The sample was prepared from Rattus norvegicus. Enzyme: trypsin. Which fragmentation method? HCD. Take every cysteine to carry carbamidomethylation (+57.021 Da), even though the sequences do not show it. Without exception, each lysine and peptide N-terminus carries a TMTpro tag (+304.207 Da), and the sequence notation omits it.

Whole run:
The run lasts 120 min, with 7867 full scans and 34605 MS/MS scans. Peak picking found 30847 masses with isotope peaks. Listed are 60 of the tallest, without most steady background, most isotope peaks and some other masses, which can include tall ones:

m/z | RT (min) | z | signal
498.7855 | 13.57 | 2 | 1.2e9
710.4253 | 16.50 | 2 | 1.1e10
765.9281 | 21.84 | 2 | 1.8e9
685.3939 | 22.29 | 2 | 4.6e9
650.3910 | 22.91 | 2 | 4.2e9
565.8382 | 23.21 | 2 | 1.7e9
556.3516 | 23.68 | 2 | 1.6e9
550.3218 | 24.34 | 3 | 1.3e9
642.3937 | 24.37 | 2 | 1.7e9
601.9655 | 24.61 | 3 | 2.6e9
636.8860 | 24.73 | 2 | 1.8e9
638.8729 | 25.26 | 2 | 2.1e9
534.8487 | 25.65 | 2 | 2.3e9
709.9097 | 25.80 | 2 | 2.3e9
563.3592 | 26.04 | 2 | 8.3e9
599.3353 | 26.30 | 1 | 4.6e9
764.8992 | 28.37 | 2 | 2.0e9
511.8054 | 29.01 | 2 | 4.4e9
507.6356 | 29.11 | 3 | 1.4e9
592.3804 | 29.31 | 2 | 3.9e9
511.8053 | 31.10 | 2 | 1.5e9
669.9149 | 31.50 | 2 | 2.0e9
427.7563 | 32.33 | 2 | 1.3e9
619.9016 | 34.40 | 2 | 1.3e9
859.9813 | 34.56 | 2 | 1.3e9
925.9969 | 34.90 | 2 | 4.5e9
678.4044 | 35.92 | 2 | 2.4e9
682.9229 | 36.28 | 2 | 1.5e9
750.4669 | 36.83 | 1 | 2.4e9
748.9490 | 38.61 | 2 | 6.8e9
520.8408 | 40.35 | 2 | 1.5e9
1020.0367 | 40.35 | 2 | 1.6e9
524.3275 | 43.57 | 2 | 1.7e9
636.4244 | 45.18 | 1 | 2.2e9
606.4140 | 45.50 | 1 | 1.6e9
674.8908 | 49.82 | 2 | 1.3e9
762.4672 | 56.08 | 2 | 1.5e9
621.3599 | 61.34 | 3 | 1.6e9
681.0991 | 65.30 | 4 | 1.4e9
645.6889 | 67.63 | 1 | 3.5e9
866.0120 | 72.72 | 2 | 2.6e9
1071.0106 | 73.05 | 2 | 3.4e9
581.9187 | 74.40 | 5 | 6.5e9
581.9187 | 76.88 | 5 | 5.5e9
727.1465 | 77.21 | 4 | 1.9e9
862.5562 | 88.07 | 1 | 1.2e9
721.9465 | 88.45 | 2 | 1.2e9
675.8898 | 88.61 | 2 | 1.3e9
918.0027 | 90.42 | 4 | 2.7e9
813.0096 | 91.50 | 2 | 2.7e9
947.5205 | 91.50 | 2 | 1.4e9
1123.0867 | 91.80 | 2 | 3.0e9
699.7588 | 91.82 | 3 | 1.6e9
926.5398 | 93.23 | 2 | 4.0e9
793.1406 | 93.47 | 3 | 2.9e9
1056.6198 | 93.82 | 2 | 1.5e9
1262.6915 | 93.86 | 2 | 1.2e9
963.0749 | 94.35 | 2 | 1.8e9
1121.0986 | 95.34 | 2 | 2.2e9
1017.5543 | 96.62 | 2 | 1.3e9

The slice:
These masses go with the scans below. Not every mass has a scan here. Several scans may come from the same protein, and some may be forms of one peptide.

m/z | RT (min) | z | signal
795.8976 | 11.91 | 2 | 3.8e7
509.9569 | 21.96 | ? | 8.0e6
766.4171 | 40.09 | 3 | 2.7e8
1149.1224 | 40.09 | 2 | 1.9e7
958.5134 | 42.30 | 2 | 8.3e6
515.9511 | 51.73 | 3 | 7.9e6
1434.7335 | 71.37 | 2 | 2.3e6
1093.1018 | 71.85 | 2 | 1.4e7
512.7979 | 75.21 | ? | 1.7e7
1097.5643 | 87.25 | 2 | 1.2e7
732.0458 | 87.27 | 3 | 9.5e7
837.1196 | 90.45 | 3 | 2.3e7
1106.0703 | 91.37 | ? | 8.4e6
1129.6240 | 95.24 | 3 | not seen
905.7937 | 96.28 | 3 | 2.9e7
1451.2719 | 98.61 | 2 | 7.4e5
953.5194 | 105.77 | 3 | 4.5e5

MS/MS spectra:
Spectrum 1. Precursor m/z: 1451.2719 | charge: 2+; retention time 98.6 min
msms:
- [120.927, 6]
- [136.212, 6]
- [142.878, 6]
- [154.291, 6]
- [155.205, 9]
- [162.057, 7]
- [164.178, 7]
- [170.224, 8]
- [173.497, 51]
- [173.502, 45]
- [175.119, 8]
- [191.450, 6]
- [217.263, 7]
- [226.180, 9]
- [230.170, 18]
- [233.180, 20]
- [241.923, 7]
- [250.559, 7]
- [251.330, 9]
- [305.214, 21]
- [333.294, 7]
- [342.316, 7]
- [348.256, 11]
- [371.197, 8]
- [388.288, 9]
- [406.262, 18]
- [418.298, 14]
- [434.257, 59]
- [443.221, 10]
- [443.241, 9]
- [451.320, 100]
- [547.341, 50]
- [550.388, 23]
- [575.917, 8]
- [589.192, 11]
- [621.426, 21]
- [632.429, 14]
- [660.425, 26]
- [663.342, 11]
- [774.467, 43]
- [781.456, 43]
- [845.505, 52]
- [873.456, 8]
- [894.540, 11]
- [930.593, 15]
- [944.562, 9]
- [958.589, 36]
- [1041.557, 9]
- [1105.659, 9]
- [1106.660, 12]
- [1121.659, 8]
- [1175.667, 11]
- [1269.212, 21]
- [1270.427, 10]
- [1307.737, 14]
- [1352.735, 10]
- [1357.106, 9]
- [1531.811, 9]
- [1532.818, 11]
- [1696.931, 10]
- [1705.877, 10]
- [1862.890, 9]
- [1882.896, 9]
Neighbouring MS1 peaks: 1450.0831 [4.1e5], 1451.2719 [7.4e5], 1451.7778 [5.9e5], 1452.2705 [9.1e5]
Match: ELLNALFSNPM[Oxidation]DDNLICAVK
How sure: very high, 99%
From: Polyadenylate-binding protein-interacting protein 1 (Paip1, A0A0G2JVP5)
Peak assignments: 305.214 -> whole tag, 406.262 -> a1, 434.257 -> b1, 451.320 -> y1, 547.341 -> b2, 550.388 -> y2, 589.192 -> internal PM[Oxidation]DDN, 621.426 -> y3, 632.429 -> a3, 660.425 -> b3, 774.467 -> b4, 781.456 -> y4, 845.505 -> b5, 894.540 -> y5, 930.593 -> a6, 958.589 -> b6, 1105.659 -> b7, 1106.660 -> b7 isotope, 1121.659 -> y7, 1175.667 -> b8-17, 1531.811 -> y11-64, 1532.818 -> b11-18

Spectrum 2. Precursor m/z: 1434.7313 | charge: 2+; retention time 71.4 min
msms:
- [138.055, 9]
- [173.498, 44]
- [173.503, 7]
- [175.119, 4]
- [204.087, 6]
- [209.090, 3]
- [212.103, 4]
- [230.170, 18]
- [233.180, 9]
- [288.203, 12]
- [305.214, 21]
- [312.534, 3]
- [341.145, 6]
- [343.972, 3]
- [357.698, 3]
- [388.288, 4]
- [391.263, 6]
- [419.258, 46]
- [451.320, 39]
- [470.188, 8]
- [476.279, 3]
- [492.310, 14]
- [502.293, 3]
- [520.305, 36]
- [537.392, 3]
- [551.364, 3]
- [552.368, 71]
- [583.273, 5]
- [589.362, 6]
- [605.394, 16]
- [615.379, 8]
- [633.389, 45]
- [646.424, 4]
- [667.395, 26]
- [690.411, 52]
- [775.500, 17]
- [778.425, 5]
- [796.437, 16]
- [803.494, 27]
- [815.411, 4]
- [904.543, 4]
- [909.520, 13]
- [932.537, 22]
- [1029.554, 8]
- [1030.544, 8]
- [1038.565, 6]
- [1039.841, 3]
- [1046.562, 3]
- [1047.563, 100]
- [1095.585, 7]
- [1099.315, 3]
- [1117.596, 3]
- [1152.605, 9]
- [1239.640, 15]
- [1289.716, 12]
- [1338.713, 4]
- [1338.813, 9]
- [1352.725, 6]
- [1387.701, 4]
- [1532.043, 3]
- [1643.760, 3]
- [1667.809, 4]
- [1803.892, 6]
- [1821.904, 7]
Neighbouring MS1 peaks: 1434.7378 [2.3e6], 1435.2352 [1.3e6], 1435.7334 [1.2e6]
Match: NTLGLEDPGGEEISGGELEDTK
How sure: very high, 99%
From: MIA SH3 domain ER export factor 3 (Mia3, A0ABK0LMS4)
Peak assignments: 212.103 -> internal PGG, 305.214 -> whole tag, 341.145 -> internal PGGE, 391.263 -> a1, 419.258 -> b1, 451.320 -> y1, 470.188 -> internal PGGEE, 492.310 -> a2, 502.293 -> b2-18, 520.305 -> b2, 552.368 -> y2, 583.273 -> internal PGGEEI, 605.394 -> a3, 615.379 -> b3-18, 633.389 -> b3, 667.395 -> y3, 690.411 -> b4, 775.500 -> a5, 778.425 -> y4-18, 796.437 -> y4, 803.494 -> b5, 904.543 -> a6, 909.520 -> y5, 932.537 -> b6, 1029.554 -> b7-18, 1030.544 -> b7-17, 1038.565 -> y6, 1047.563 -> b7, 1095.585 -> y7, 1152.605 -> y8, 1239.640 -> y9, 1352.725 -> y10, 1387.701 -> b11, 1803.892 -> y15-18, 1821.904 -> y15

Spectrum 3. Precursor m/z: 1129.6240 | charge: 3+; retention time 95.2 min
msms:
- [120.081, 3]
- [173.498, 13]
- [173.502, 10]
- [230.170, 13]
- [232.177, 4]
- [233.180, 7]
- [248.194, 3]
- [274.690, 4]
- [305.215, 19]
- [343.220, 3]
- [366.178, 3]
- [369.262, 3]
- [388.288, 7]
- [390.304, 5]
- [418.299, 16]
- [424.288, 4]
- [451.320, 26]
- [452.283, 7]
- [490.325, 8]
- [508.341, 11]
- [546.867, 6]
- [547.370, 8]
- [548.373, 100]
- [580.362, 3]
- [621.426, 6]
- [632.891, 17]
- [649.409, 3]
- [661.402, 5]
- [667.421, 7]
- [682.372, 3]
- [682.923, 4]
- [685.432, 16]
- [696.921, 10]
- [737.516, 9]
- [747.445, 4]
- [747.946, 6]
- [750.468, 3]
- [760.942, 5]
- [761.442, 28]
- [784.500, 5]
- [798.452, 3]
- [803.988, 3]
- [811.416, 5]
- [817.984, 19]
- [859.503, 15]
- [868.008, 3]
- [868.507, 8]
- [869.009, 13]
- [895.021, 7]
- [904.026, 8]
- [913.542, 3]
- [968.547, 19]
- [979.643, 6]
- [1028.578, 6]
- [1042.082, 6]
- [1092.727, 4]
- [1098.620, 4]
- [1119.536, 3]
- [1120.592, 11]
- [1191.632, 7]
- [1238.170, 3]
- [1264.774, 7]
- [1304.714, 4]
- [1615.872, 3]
Match: KIEIGDGAELTAEFLYDEVHPK
How sure: very high, 99%
From: Protein tyrosine kinase 9-like (A6-related protein) (Predicted), isoform CRA_a (Ptk9l_predicted, A6I2Q0)
Peak assignments: 120.081 -> imm. F, 274.690 -> y2^2, 305.215 -> whole tag, 343.220 -> y3^2, 366.178 -> internal EVH, 369.262 -> b1^2, 451.320 -> y1, 490.325 -> b3^2, 546.867 -> b4^2, 548.373 -> y2, 632.891 -> b6^2, 661.402 -> b7^2, 667.421 -> y3-18, 685.432 -> y3, 696.921 -> b8^2, 737.516 -> b1, 761.442 -> b9^2, 784.500 -> y4, 817.984 -> b10^2, 859.503 -> b11-18^2, 868.507 -> b11^2, 869.009 -> b11^2 isotope, 895.021 -> b12-18^2, 904.026 -> b12^2, 913.542 -> y5, 968.547 -> b13^2, 979.643 -> b3, 1028.578 -> y6, 1042.082 -> b14^2, 1092.727 -> b4, 1098.620 -> b15^2, 1191.632 -> y7, 1264.774 -> b6, 1304.714 -> y8

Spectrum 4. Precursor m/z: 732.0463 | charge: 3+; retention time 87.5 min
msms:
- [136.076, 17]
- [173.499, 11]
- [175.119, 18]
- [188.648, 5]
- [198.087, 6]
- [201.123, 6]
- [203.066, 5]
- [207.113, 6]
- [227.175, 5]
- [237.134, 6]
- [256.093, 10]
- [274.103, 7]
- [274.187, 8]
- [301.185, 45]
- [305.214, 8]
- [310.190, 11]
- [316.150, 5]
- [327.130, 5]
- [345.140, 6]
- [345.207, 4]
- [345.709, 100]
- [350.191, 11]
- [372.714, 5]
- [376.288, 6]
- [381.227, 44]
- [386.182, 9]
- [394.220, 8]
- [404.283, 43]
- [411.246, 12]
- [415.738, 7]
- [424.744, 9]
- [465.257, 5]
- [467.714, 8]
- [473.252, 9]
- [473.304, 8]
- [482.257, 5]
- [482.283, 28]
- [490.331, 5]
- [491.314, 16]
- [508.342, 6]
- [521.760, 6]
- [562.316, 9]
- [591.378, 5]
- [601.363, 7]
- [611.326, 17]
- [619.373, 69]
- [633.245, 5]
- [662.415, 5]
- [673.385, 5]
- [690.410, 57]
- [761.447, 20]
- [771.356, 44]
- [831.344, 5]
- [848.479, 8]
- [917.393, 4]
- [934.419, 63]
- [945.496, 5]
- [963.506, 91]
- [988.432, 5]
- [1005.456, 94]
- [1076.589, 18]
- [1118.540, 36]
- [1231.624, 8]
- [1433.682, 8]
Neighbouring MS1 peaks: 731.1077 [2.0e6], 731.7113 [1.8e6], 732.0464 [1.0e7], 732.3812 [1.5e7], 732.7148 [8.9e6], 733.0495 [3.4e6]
Match: VSQAASDLLAYCEAHVR
How sure: very high, 99%
From: Guanine nucleotide-binding protein subunit gamma (Gng4, A0A8I6AF64)
Peak assignments: 136.076 -> imm. Y, 175.119 -> y1, 203.066 -> internal SD, 227.175 -> internal LL, 237.134 -> internal HV, 256.093 -> internal ASD-18, 274.103 -> internal ASD, 274.187 -> y2, 305.214 -> whole tag, 316.150 -> internal SDL, 345.140 -> internal AASD, 376.288 -> a1, 386.182 -> y6^2, 394.220 -> y3-17, 404.283 -> b1, 411.246 -> y3, 465.257 -> y4-17, 467.714 -> y7^2, 473.304 -> b2-18, 482.283 -> y4, 491.314 -> b2, 591.378 -> a3, 601.363 -> b3-18, 611.326 -> y5, 619.373 -> b3, 662.415 -> a4, 673.385 -> b4-17, 690.410 -> b4, 761.447 -> b5, 771.356 -> y6, 848.479 -> b6, 917.393 -> y7-17, 934.419 -> y7, 945.496 -> b7-18, 963.506 -> b7, 988.432 -> y8-17, 1005.456 -> y8, 1076.589 -> b8, 1118.540 -> y9, 1231.624 -> y10, 1433.682 -> y12

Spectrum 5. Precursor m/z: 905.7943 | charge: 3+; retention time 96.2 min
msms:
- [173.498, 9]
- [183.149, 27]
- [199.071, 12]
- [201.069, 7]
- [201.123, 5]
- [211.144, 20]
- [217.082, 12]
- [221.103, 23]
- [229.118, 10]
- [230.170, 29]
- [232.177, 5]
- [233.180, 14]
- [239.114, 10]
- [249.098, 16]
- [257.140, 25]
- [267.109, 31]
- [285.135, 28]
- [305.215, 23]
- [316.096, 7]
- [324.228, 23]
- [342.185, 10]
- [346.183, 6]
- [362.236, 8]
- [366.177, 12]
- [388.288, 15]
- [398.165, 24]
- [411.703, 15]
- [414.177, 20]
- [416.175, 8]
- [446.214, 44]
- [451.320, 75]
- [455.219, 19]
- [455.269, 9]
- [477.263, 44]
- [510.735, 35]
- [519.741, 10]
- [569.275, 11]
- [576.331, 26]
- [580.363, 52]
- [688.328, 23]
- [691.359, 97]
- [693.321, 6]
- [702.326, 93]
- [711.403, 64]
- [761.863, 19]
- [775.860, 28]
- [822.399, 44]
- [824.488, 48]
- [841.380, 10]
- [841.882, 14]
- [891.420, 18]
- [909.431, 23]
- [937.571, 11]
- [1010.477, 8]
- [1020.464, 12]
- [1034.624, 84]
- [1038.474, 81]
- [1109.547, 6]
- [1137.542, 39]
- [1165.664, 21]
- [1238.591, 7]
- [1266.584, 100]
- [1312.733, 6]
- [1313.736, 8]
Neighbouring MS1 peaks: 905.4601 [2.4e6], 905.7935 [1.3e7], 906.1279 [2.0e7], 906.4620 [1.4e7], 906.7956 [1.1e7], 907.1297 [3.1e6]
Match: GDVDMSEVEHFMPILMEK
How sure: very high, 99%
From: AP-1 complex subunit mu-1 (Ap1m1, Q32Q06)
Peak assignments: 183.149 -> internal PI-28, 199.071 -> internal SE-18, 201.123 -> internal EV-28, 211.144 -> internal PI, 217.082 -> internal SE, 229.118 -> internal EV, 239.114 -> internal EH-28, 249.098 -> internal EH-18, 257.140 -> internal HF-28, 267.109 -> internal EH, 285.135 -> internal HF, 305.215 -> whole tag, 324.228 -> internal PIL, 342.185 -> internal MPI, 362.236 -> b1, 366.177 -> internal VEH, 414.177 -> internal EHF, 416.175 -> internal HFM, 451.320 -> y1, 455.269 -> internal MPIL, 477.263 -> b2, 576.331 -> b3, 580.363 -> y2, 691.359 -> b4, 693.321 -> b10-18^2, 702.326 -> b10^2, 711.403 -> y3, 775.860 -> b11^2, 822.399 -> b5, 824.488 -> y4, 841.380 -> b12^2, 841.882 -> b12^2 isotope, 891.420 -> b6-18, 909.431 -> b6, 937.571 -> y5, 1010.477 -> a7, 1020.464 -> b7-18, 1034.624 -> y6, 1038.474 -> b7, 1109.547 -> a8, 1137.542 -> b8, 1165.664 -> y7, 1238.591 -> a9, 1266.584 -> b9, 1312.733 -> y8, 1313.736 -> y8 isotope

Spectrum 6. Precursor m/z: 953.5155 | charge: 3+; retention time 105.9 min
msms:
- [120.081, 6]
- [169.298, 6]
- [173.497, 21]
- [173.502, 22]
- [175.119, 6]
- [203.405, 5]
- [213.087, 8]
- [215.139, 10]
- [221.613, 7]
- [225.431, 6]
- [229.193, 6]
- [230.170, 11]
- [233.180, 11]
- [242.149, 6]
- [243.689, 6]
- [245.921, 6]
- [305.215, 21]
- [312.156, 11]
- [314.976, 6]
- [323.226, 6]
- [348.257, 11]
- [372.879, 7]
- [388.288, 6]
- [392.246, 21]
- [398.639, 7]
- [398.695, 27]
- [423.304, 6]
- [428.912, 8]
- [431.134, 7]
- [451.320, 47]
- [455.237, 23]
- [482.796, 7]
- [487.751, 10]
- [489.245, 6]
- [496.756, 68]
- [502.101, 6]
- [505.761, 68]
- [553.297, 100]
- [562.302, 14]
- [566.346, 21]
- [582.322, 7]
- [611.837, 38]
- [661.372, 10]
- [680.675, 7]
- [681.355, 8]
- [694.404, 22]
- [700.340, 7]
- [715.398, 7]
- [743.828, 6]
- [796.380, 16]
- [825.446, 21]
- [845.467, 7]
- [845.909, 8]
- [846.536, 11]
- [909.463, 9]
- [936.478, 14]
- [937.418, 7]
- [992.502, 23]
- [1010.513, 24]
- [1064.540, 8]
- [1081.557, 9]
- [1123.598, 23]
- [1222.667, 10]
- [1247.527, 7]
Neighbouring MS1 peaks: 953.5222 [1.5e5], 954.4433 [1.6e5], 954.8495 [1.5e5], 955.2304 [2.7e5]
Match: TM[Oxidation]QDITLVVETLLQQMQDK
How sure: high, 90%
From: Heat shock factor-binding protein 1 (Hsbp1, Q8K3X8)
Peak assignments: 305.215 -> whole tag, 451.320 -> y1, 553.297 -> b2, 566.346 -> y2, 681.355 -> b3, 694.404 -> y3, 796.380 -> b4, 825.446 -> y4, 845.467 -> b5-64, 909.463 -> b5, 936.478 -> y5-17, 992.502 -> b6-18, 1010.513 -> b6, 1064.540 -> y6-17, 1081.557 -> y6, 1123.598 -> b7, 1222.667 -> b8

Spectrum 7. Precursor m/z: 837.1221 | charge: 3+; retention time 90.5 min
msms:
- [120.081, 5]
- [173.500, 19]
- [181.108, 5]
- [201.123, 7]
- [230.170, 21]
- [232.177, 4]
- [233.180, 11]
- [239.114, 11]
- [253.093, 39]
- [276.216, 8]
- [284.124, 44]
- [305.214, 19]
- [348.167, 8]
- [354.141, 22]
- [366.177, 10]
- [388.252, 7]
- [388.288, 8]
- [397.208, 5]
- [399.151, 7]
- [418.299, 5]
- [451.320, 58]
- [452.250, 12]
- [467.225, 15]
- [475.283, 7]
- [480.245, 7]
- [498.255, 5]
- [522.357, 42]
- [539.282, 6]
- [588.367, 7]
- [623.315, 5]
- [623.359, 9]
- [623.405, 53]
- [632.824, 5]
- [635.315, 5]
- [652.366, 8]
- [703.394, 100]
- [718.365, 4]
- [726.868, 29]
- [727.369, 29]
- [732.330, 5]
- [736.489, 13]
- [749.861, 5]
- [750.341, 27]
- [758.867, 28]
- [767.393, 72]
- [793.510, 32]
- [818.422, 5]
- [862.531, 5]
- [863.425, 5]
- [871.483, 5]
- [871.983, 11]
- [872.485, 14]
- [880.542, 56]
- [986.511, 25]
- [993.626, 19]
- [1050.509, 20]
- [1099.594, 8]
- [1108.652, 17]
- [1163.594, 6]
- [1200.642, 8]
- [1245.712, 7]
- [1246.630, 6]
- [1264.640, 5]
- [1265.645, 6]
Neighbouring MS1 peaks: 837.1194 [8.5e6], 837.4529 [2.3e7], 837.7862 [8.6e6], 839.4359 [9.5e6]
Match: M[Oxidation]SLDPADLTHDISGLTAK
How sure: very high, 99%
From: Neudesin (Nenf, Q6IUR5)
Peak assignments: 201.123 -> internal SL, 239.114 -> internal TH, 253.093 -> internal HD, 284.124 -> internal DPA, 305.214 -> whole tag, 354.141 -> internal THD, 366.177 -> internal HDI, 388.252 -> y5-18^2, 397.208 -> internal LDPA, 399.151 -> internal DPAD, 451.320 -> y1, 452.250 -> b1, 467.225 -> internal DLTH, 475.283 -> b2-64, 498.255 -> internal PADLT, 522.357 -> y2, 539.282 -> b2, 588.367 -> b3-64, 623.359 -> y9^2, 623.405 -> y3, 635.315 -> internal PADLTH, 652.366 -> b3, 703.394 -> b4-64, 736.489 -> y4, 749.861 -> b11-18^2, 758.867 -> b11^2, 767.393 -> b4, 793.510 -> y5, 862.531 -> y6-18, 871.483 -> b6-64, 871.983 -> y14^2, 872.485 -> y14^2 isotope, 880.542 -> y6, 986.511 -> b7-64, 993.626 -> y7, 1050.509 -> b7, 1099.594 -> b8-64, 1108.652 -> y8, 1163.594 -> b8, 1200.642 -> b9-64, 1245.712 -> y9, 1246.630 -> b9-18, 1264.640 -> b9, 1265.645 -> b9 isotope

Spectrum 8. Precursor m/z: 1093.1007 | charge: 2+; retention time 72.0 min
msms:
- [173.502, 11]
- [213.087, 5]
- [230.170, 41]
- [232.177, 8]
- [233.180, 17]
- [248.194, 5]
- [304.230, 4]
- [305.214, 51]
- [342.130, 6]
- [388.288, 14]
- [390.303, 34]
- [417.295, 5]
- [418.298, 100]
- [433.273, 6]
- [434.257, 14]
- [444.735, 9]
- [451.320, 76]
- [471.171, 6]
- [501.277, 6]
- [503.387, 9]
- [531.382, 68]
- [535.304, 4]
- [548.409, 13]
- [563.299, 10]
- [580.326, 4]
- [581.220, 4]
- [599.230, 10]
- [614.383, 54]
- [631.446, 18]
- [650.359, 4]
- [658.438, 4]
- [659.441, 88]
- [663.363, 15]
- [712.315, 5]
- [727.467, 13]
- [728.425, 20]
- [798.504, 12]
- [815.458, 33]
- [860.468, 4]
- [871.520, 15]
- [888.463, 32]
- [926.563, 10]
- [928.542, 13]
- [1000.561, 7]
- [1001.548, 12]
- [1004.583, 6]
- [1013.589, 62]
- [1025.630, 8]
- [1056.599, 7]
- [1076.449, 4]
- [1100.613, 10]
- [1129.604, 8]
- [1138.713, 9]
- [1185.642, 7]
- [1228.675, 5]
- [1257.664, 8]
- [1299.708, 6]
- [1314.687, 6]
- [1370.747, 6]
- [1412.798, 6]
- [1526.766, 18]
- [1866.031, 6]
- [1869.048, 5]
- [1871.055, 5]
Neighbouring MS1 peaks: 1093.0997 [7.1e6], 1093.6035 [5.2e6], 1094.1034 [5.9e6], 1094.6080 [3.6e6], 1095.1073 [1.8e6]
Match: LLQPDEEQLSNYK
How sure: very high, 99%
From: Junctophilin (Jph3, D3ZWH2)
Peak assignments: 213.087 -> internal PD, 305.214 -> whole tag, 342.130 -> internal PDE, 390.303 -> a1, 418.298 -> b1, 451.320 -> y1, 471.171 -> internal PDEE, 503.387 -> a2, 531.382 -> b2, 599.230 -> internal PDEEQ, 614.383 -> y2, 631.446 -> a3, 659.441 -> b3, 712.315 -> internal PDEEQL, 728.425 -> y3, 815.458 -> y4, 871.520 -> b5, 928.542 -> y5, 1000.561 -> b6, 1056.599 -> y6, 1129.604 -> b7, 1185.642 -> y7, 1257.664 -> b8, 1314.687 -> y8, 1370.747 -> b9, 1526.766 -> y10

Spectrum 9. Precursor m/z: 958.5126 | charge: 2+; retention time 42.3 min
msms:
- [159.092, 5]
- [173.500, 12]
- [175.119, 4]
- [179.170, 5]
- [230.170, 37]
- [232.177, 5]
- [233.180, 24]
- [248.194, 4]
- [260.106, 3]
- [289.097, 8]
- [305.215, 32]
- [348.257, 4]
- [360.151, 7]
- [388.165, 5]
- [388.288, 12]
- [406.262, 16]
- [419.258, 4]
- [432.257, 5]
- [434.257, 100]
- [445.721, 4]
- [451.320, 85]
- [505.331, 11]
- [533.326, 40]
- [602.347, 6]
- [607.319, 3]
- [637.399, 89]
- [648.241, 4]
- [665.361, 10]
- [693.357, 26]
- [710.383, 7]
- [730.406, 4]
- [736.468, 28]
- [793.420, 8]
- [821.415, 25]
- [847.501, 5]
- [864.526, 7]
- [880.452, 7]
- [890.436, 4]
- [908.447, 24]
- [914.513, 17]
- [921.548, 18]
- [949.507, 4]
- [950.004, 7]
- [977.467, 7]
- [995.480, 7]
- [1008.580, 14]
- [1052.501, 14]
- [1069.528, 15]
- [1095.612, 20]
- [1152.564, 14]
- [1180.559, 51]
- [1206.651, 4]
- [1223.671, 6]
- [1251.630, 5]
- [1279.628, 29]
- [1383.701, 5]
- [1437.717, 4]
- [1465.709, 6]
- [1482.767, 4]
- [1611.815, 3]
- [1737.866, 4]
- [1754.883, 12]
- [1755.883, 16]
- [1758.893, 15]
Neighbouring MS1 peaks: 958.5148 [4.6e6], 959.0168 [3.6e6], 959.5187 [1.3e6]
Match: EVCQSSGQVWK
How sure: very high, 99%
From: F-box only protein 21 (Predicted) (Fbxo21, A6J1M6)
Peak assignments: 159.092 -> imm. W, 260.106 -> internal VC, 289.097 -> internal CQ, 305.215 -> whole tag, 360.151 -> internal QSSG, 388.165 -> internal VCQ, 406.262 -> a1, 434.257 -> b1, 451.320 -> y1, 505.331 -> a2, 533.326 -> b2, 637.399 -> y2, 665.361 -> a3, 693.357 -> b3, 736.468 -> y3, 793.420 -> a4, 821.415 -> b4, 847.501 -> y4-17, 864.526 -> y4, 880.452 -> a5, 890.436 -> b5-18, 908.447 -> b5, 921.548 -> y5, 949.507 -> precursor-18^2, 950.004 -> precursor-17^2, 977.467 -> b6-18, 995.480 -> b6, 1008.580 -> y6, 1052.501 -> b7, 1095.612 -> y7, 1152.564 -> a8, 1180.559 -> b8, 1206.651 -> y8-17, 1223.671 -> y8, 1251.630 -> a9, 1279.628 -> b9, 1383.701 -> y9, 1437.717 -> a10, 1465.709 -> b10, 1482.767 -> y10

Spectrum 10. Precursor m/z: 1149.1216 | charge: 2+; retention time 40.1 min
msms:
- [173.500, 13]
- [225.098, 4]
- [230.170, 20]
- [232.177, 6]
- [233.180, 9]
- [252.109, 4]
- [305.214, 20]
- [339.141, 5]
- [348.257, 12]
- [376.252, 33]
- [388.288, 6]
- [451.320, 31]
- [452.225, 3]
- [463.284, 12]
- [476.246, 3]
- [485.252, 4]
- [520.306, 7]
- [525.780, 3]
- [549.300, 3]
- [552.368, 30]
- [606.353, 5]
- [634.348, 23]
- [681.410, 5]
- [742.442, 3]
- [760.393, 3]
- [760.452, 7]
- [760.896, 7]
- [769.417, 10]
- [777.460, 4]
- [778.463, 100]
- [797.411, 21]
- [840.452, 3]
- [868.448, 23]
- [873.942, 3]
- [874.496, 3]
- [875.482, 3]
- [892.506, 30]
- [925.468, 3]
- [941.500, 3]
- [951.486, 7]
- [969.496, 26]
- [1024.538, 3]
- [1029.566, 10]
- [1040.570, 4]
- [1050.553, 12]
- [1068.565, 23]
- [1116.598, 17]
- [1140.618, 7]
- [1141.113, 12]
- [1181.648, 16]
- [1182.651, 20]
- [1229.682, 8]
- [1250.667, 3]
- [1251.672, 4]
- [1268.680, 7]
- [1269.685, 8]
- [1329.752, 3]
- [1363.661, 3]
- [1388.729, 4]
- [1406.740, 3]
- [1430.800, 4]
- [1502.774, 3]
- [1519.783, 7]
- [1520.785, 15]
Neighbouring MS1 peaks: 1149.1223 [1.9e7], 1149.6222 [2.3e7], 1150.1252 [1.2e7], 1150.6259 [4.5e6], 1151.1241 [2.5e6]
Match: ASGNYATVISHNPETK
How sure: very high, 99%
From: Large ribosomal subunit protein uL2 (Rpl8, P62919)
Peak assignments: 225.098 -> internal SH, 252.109 -> internal HN, 305.214 -> whole tag, 339.141 -> internal SHN, 348.257 -> a1, 376.252 -> b1, 451.320 -> y1, 452.225 -> internal ISHN, 463.284 -> b2, 520.306 -> b3, 552.368 -> y2, 606.353 -> a4, 634.348 -> b4, 681.410 -> y3, 760.393 -> b12^2, 760.452 -> y4-18, 769.417 -> a5, 778.463 -> y4, 797.411 -> b5, 840.452 -> a6, 868.448 -> b6, 874.496 -> y5-18, 875.482 -> y5-17, 892.506 -> y5, 941.500 -> a7, 951.486 -> b7-18, 969.496 -> b7, 1029.566 -> y6, 1040.570 -> a8, 1050.553 -> b8-18, 1068.565 -> b8, 1116.598 -> y7, 1140.618 -> precursor-17^2, 1141.113 -> precursor-17^2 isotope, 1181.648 -> b9, 1182.651 -> b9 isotope, 1229.682 -> y8, 1250.667 -> b10-18, 1268.680 -> b10, 1269.685 -> b10 isotope, 1519.783 -> b12

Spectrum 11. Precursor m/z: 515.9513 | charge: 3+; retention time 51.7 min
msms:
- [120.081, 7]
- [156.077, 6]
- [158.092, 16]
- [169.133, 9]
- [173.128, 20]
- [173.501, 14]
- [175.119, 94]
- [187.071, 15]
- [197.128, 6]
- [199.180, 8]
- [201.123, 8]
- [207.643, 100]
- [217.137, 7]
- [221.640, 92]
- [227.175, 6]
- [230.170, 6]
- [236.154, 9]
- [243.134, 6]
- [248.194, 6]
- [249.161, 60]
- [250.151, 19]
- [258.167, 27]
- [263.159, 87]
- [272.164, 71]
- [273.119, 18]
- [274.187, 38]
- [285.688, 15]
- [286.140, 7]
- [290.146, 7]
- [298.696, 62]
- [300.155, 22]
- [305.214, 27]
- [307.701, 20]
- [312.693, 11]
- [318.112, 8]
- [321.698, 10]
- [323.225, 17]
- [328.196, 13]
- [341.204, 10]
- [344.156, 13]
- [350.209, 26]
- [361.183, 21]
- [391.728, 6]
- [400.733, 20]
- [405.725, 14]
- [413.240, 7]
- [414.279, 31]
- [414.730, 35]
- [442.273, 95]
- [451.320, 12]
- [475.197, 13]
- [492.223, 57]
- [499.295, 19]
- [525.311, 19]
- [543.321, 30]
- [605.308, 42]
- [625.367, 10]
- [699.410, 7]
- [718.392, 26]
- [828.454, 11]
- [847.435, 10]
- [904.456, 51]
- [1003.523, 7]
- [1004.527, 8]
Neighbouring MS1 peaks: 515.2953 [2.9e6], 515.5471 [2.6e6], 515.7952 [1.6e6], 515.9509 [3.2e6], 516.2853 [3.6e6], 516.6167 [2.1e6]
Match: HTVGELLMADR
How sure: very high, 99%
From: Sodium-dependent multivitamin transporter (Slc5a6, O70247)
Peak assignments: 158.092 -> y1-17, 173.128 -> internal TV-28, 175.119 -> y1, 187.071 -> internal GE, 199.180 -> internal LL-28, 201.123 -> internal TV, 221.640 -> b1^2, 227.175 -> internal LL, 243.134 -> internal EL, 263.159 -> b2-18^2, 272.164 -> b2^2, 273.119 -> y2-17, 286.140 -> internal VGE, 290.146 -> y2, 300.155 -> internal GEL, 305.214 -> whole tag, 312.693 -> b3-18^2, 318.112 -> internal MAD, 321.698 -> b3^2, 341.204 -> b4-18^2, 344.156 -> y3-17, 350.209 -> b4^2, 361.183 -> y3, 405.725 -> b5-18^2, 413.240 -> internal GELL, 414.279 -> a1, 414.730 -> b5^2, 442.273 -> b1, 475.197 -> y4-17, 492.223 -> y4, 525.311 -> b2-18, 543.321 -> b2, 605.308 -> y5, 699.410 -> b4, 718.392 -> y6, 828.454 -> b5, 847.435 -> y7, 904.456 -> y8, 1003.523 -> y9, 1004.527 -> y9 isotope

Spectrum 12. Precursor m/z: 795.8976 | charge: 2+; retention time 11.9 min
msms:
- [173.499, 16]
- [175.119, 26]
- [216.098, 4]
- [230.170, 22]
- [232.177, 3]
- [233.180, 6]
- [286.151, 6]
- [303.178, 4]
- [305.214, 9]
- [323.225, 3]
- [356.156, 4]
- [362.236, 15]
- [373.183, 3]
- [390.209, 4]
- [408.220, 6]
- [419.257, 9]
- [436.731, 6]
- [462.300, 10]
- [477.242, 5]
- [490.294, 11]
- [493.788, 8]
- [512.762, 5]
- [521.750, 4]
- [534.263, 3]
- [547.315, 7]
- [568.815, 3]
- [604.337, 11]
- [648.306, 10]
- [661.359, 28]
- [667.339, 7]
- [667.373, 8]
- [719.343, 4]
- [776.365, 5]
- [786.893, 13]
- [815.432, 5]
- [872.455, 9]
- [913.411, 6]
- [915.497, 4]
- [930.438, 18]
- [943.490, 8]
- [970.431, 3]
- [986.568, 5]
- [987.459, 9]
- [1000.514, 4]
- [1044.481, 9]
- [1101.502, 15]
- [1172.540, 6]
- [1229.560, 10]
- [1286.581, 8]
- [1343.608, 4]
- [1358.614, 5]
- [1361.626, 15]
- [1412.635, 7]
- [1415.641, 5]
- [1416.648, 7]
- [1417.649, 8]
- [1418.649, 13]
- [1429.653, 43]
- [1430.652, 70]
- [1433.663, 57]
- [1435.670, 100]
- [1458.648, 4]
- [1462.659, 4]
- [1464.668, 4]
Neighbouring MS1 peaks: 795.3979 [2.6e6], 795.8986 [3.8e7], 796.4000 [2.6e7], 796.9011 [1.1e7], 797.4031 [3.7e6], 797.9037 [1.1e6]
Match: GGAGGGPGGAGGGSSQR
How sure: very high, 99%
From: Phosphofurin acidic cluster sorting protein 1 (Pacs1, O88588)
Peak assignments: 175.119 -> y1, 286.151 -> y2-17, 303.178 -> y2, 305.214 -> whole tag, 362.236 -> b1, 373.183 -> y3-17, 390.209 -> y3, 419.257 -> b2, 462.300 -> a3, 477.242 -> y4, 490.294 -> b3, 534.263 -> y5, 547.315 -> b4, 604.337 -> b5, 648.306 -> y7, 661.359 -> b6, 719.343 -> y8, 776.365 -> y9, 786.893 -> precursor-18^2, 815.432 -> b8, 872.455 -> b9, 913.411 -> y11-17, 915.497 -> a10, 930.438 -> y11, 943.490 -> b10, 970.431 -> y12-17, 987.459 -> y12, 1000.514 -> b11, 1044.481 -> y13, 1101.502 -> y14, 1172.540 -> y15, 1229.560 -> y16

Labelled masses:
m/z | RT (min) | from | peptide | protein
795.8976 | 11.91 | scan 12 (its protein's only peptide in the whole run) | GGAGGGPGGAGGGSSQR | Pacs1 (rests on one peptide)
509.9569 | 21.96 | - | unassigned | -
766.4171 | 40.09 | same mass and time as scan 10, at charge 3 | ASGNYATVISHNPETK | Rpl8
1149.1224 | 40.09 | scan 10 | ASGNYATVISHNPETK | Rpl8
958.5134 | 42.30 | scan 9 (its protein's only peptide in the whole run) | EVCQSSGQVWK | Fbxo21 (rests on one peptide)
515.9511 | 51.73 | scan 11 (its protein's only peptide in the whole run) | HTVGELLMADR | Slc5a6 (rests on one peptide)
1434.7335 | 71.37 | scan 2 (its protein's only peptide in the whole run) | NTLGLEDPGGEEISGGELEDTK | Mia3 (rests on one peptide)
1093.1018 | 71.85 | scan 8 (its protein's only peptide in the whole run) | LLQPDEEQLSNYK | Jph3 (rests on one peptide)
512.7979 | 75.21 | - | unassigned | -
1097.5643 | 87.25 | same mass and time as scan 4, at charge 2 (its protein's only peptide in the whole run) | VSQAASDLLAYCEAHVR | Gng4 (rests on one peptide)
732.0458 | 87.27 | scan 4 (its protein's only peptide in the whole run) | VSQAASDLLAYCEAHVR | Gng4 (rests on one peptide)
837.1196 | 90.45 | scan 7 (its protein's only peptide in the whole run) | M[Oxidation]SLDPADLTHDISGLTAK | Nenf (rests on one peptide)
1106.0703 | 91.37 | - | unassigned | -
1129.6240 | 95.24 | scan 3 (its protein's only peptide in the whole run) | KIEIGDGAELTAEFLYDEVHPK | Protein tyrosine kinase 9-like (A6-related protein) (Predicted), isoform CRA_a (A6I2Q0) (rests on one peptide)
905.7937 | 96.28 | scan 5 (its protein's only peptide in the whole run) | GDVDMSEVEHFMPILMEK | Ap1m1 (rests on one peptide)
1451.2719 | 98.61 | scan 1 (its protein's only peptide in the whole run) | ELLNALFSNPM[Oxidation]DDNLICAVK | Paip1 (rests on one peptide)
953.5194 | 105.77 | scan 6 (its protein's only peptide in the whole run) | TM[Oxidation]QDITLVVETLLQQMQDK | Hsbp1 (rests on one peptide)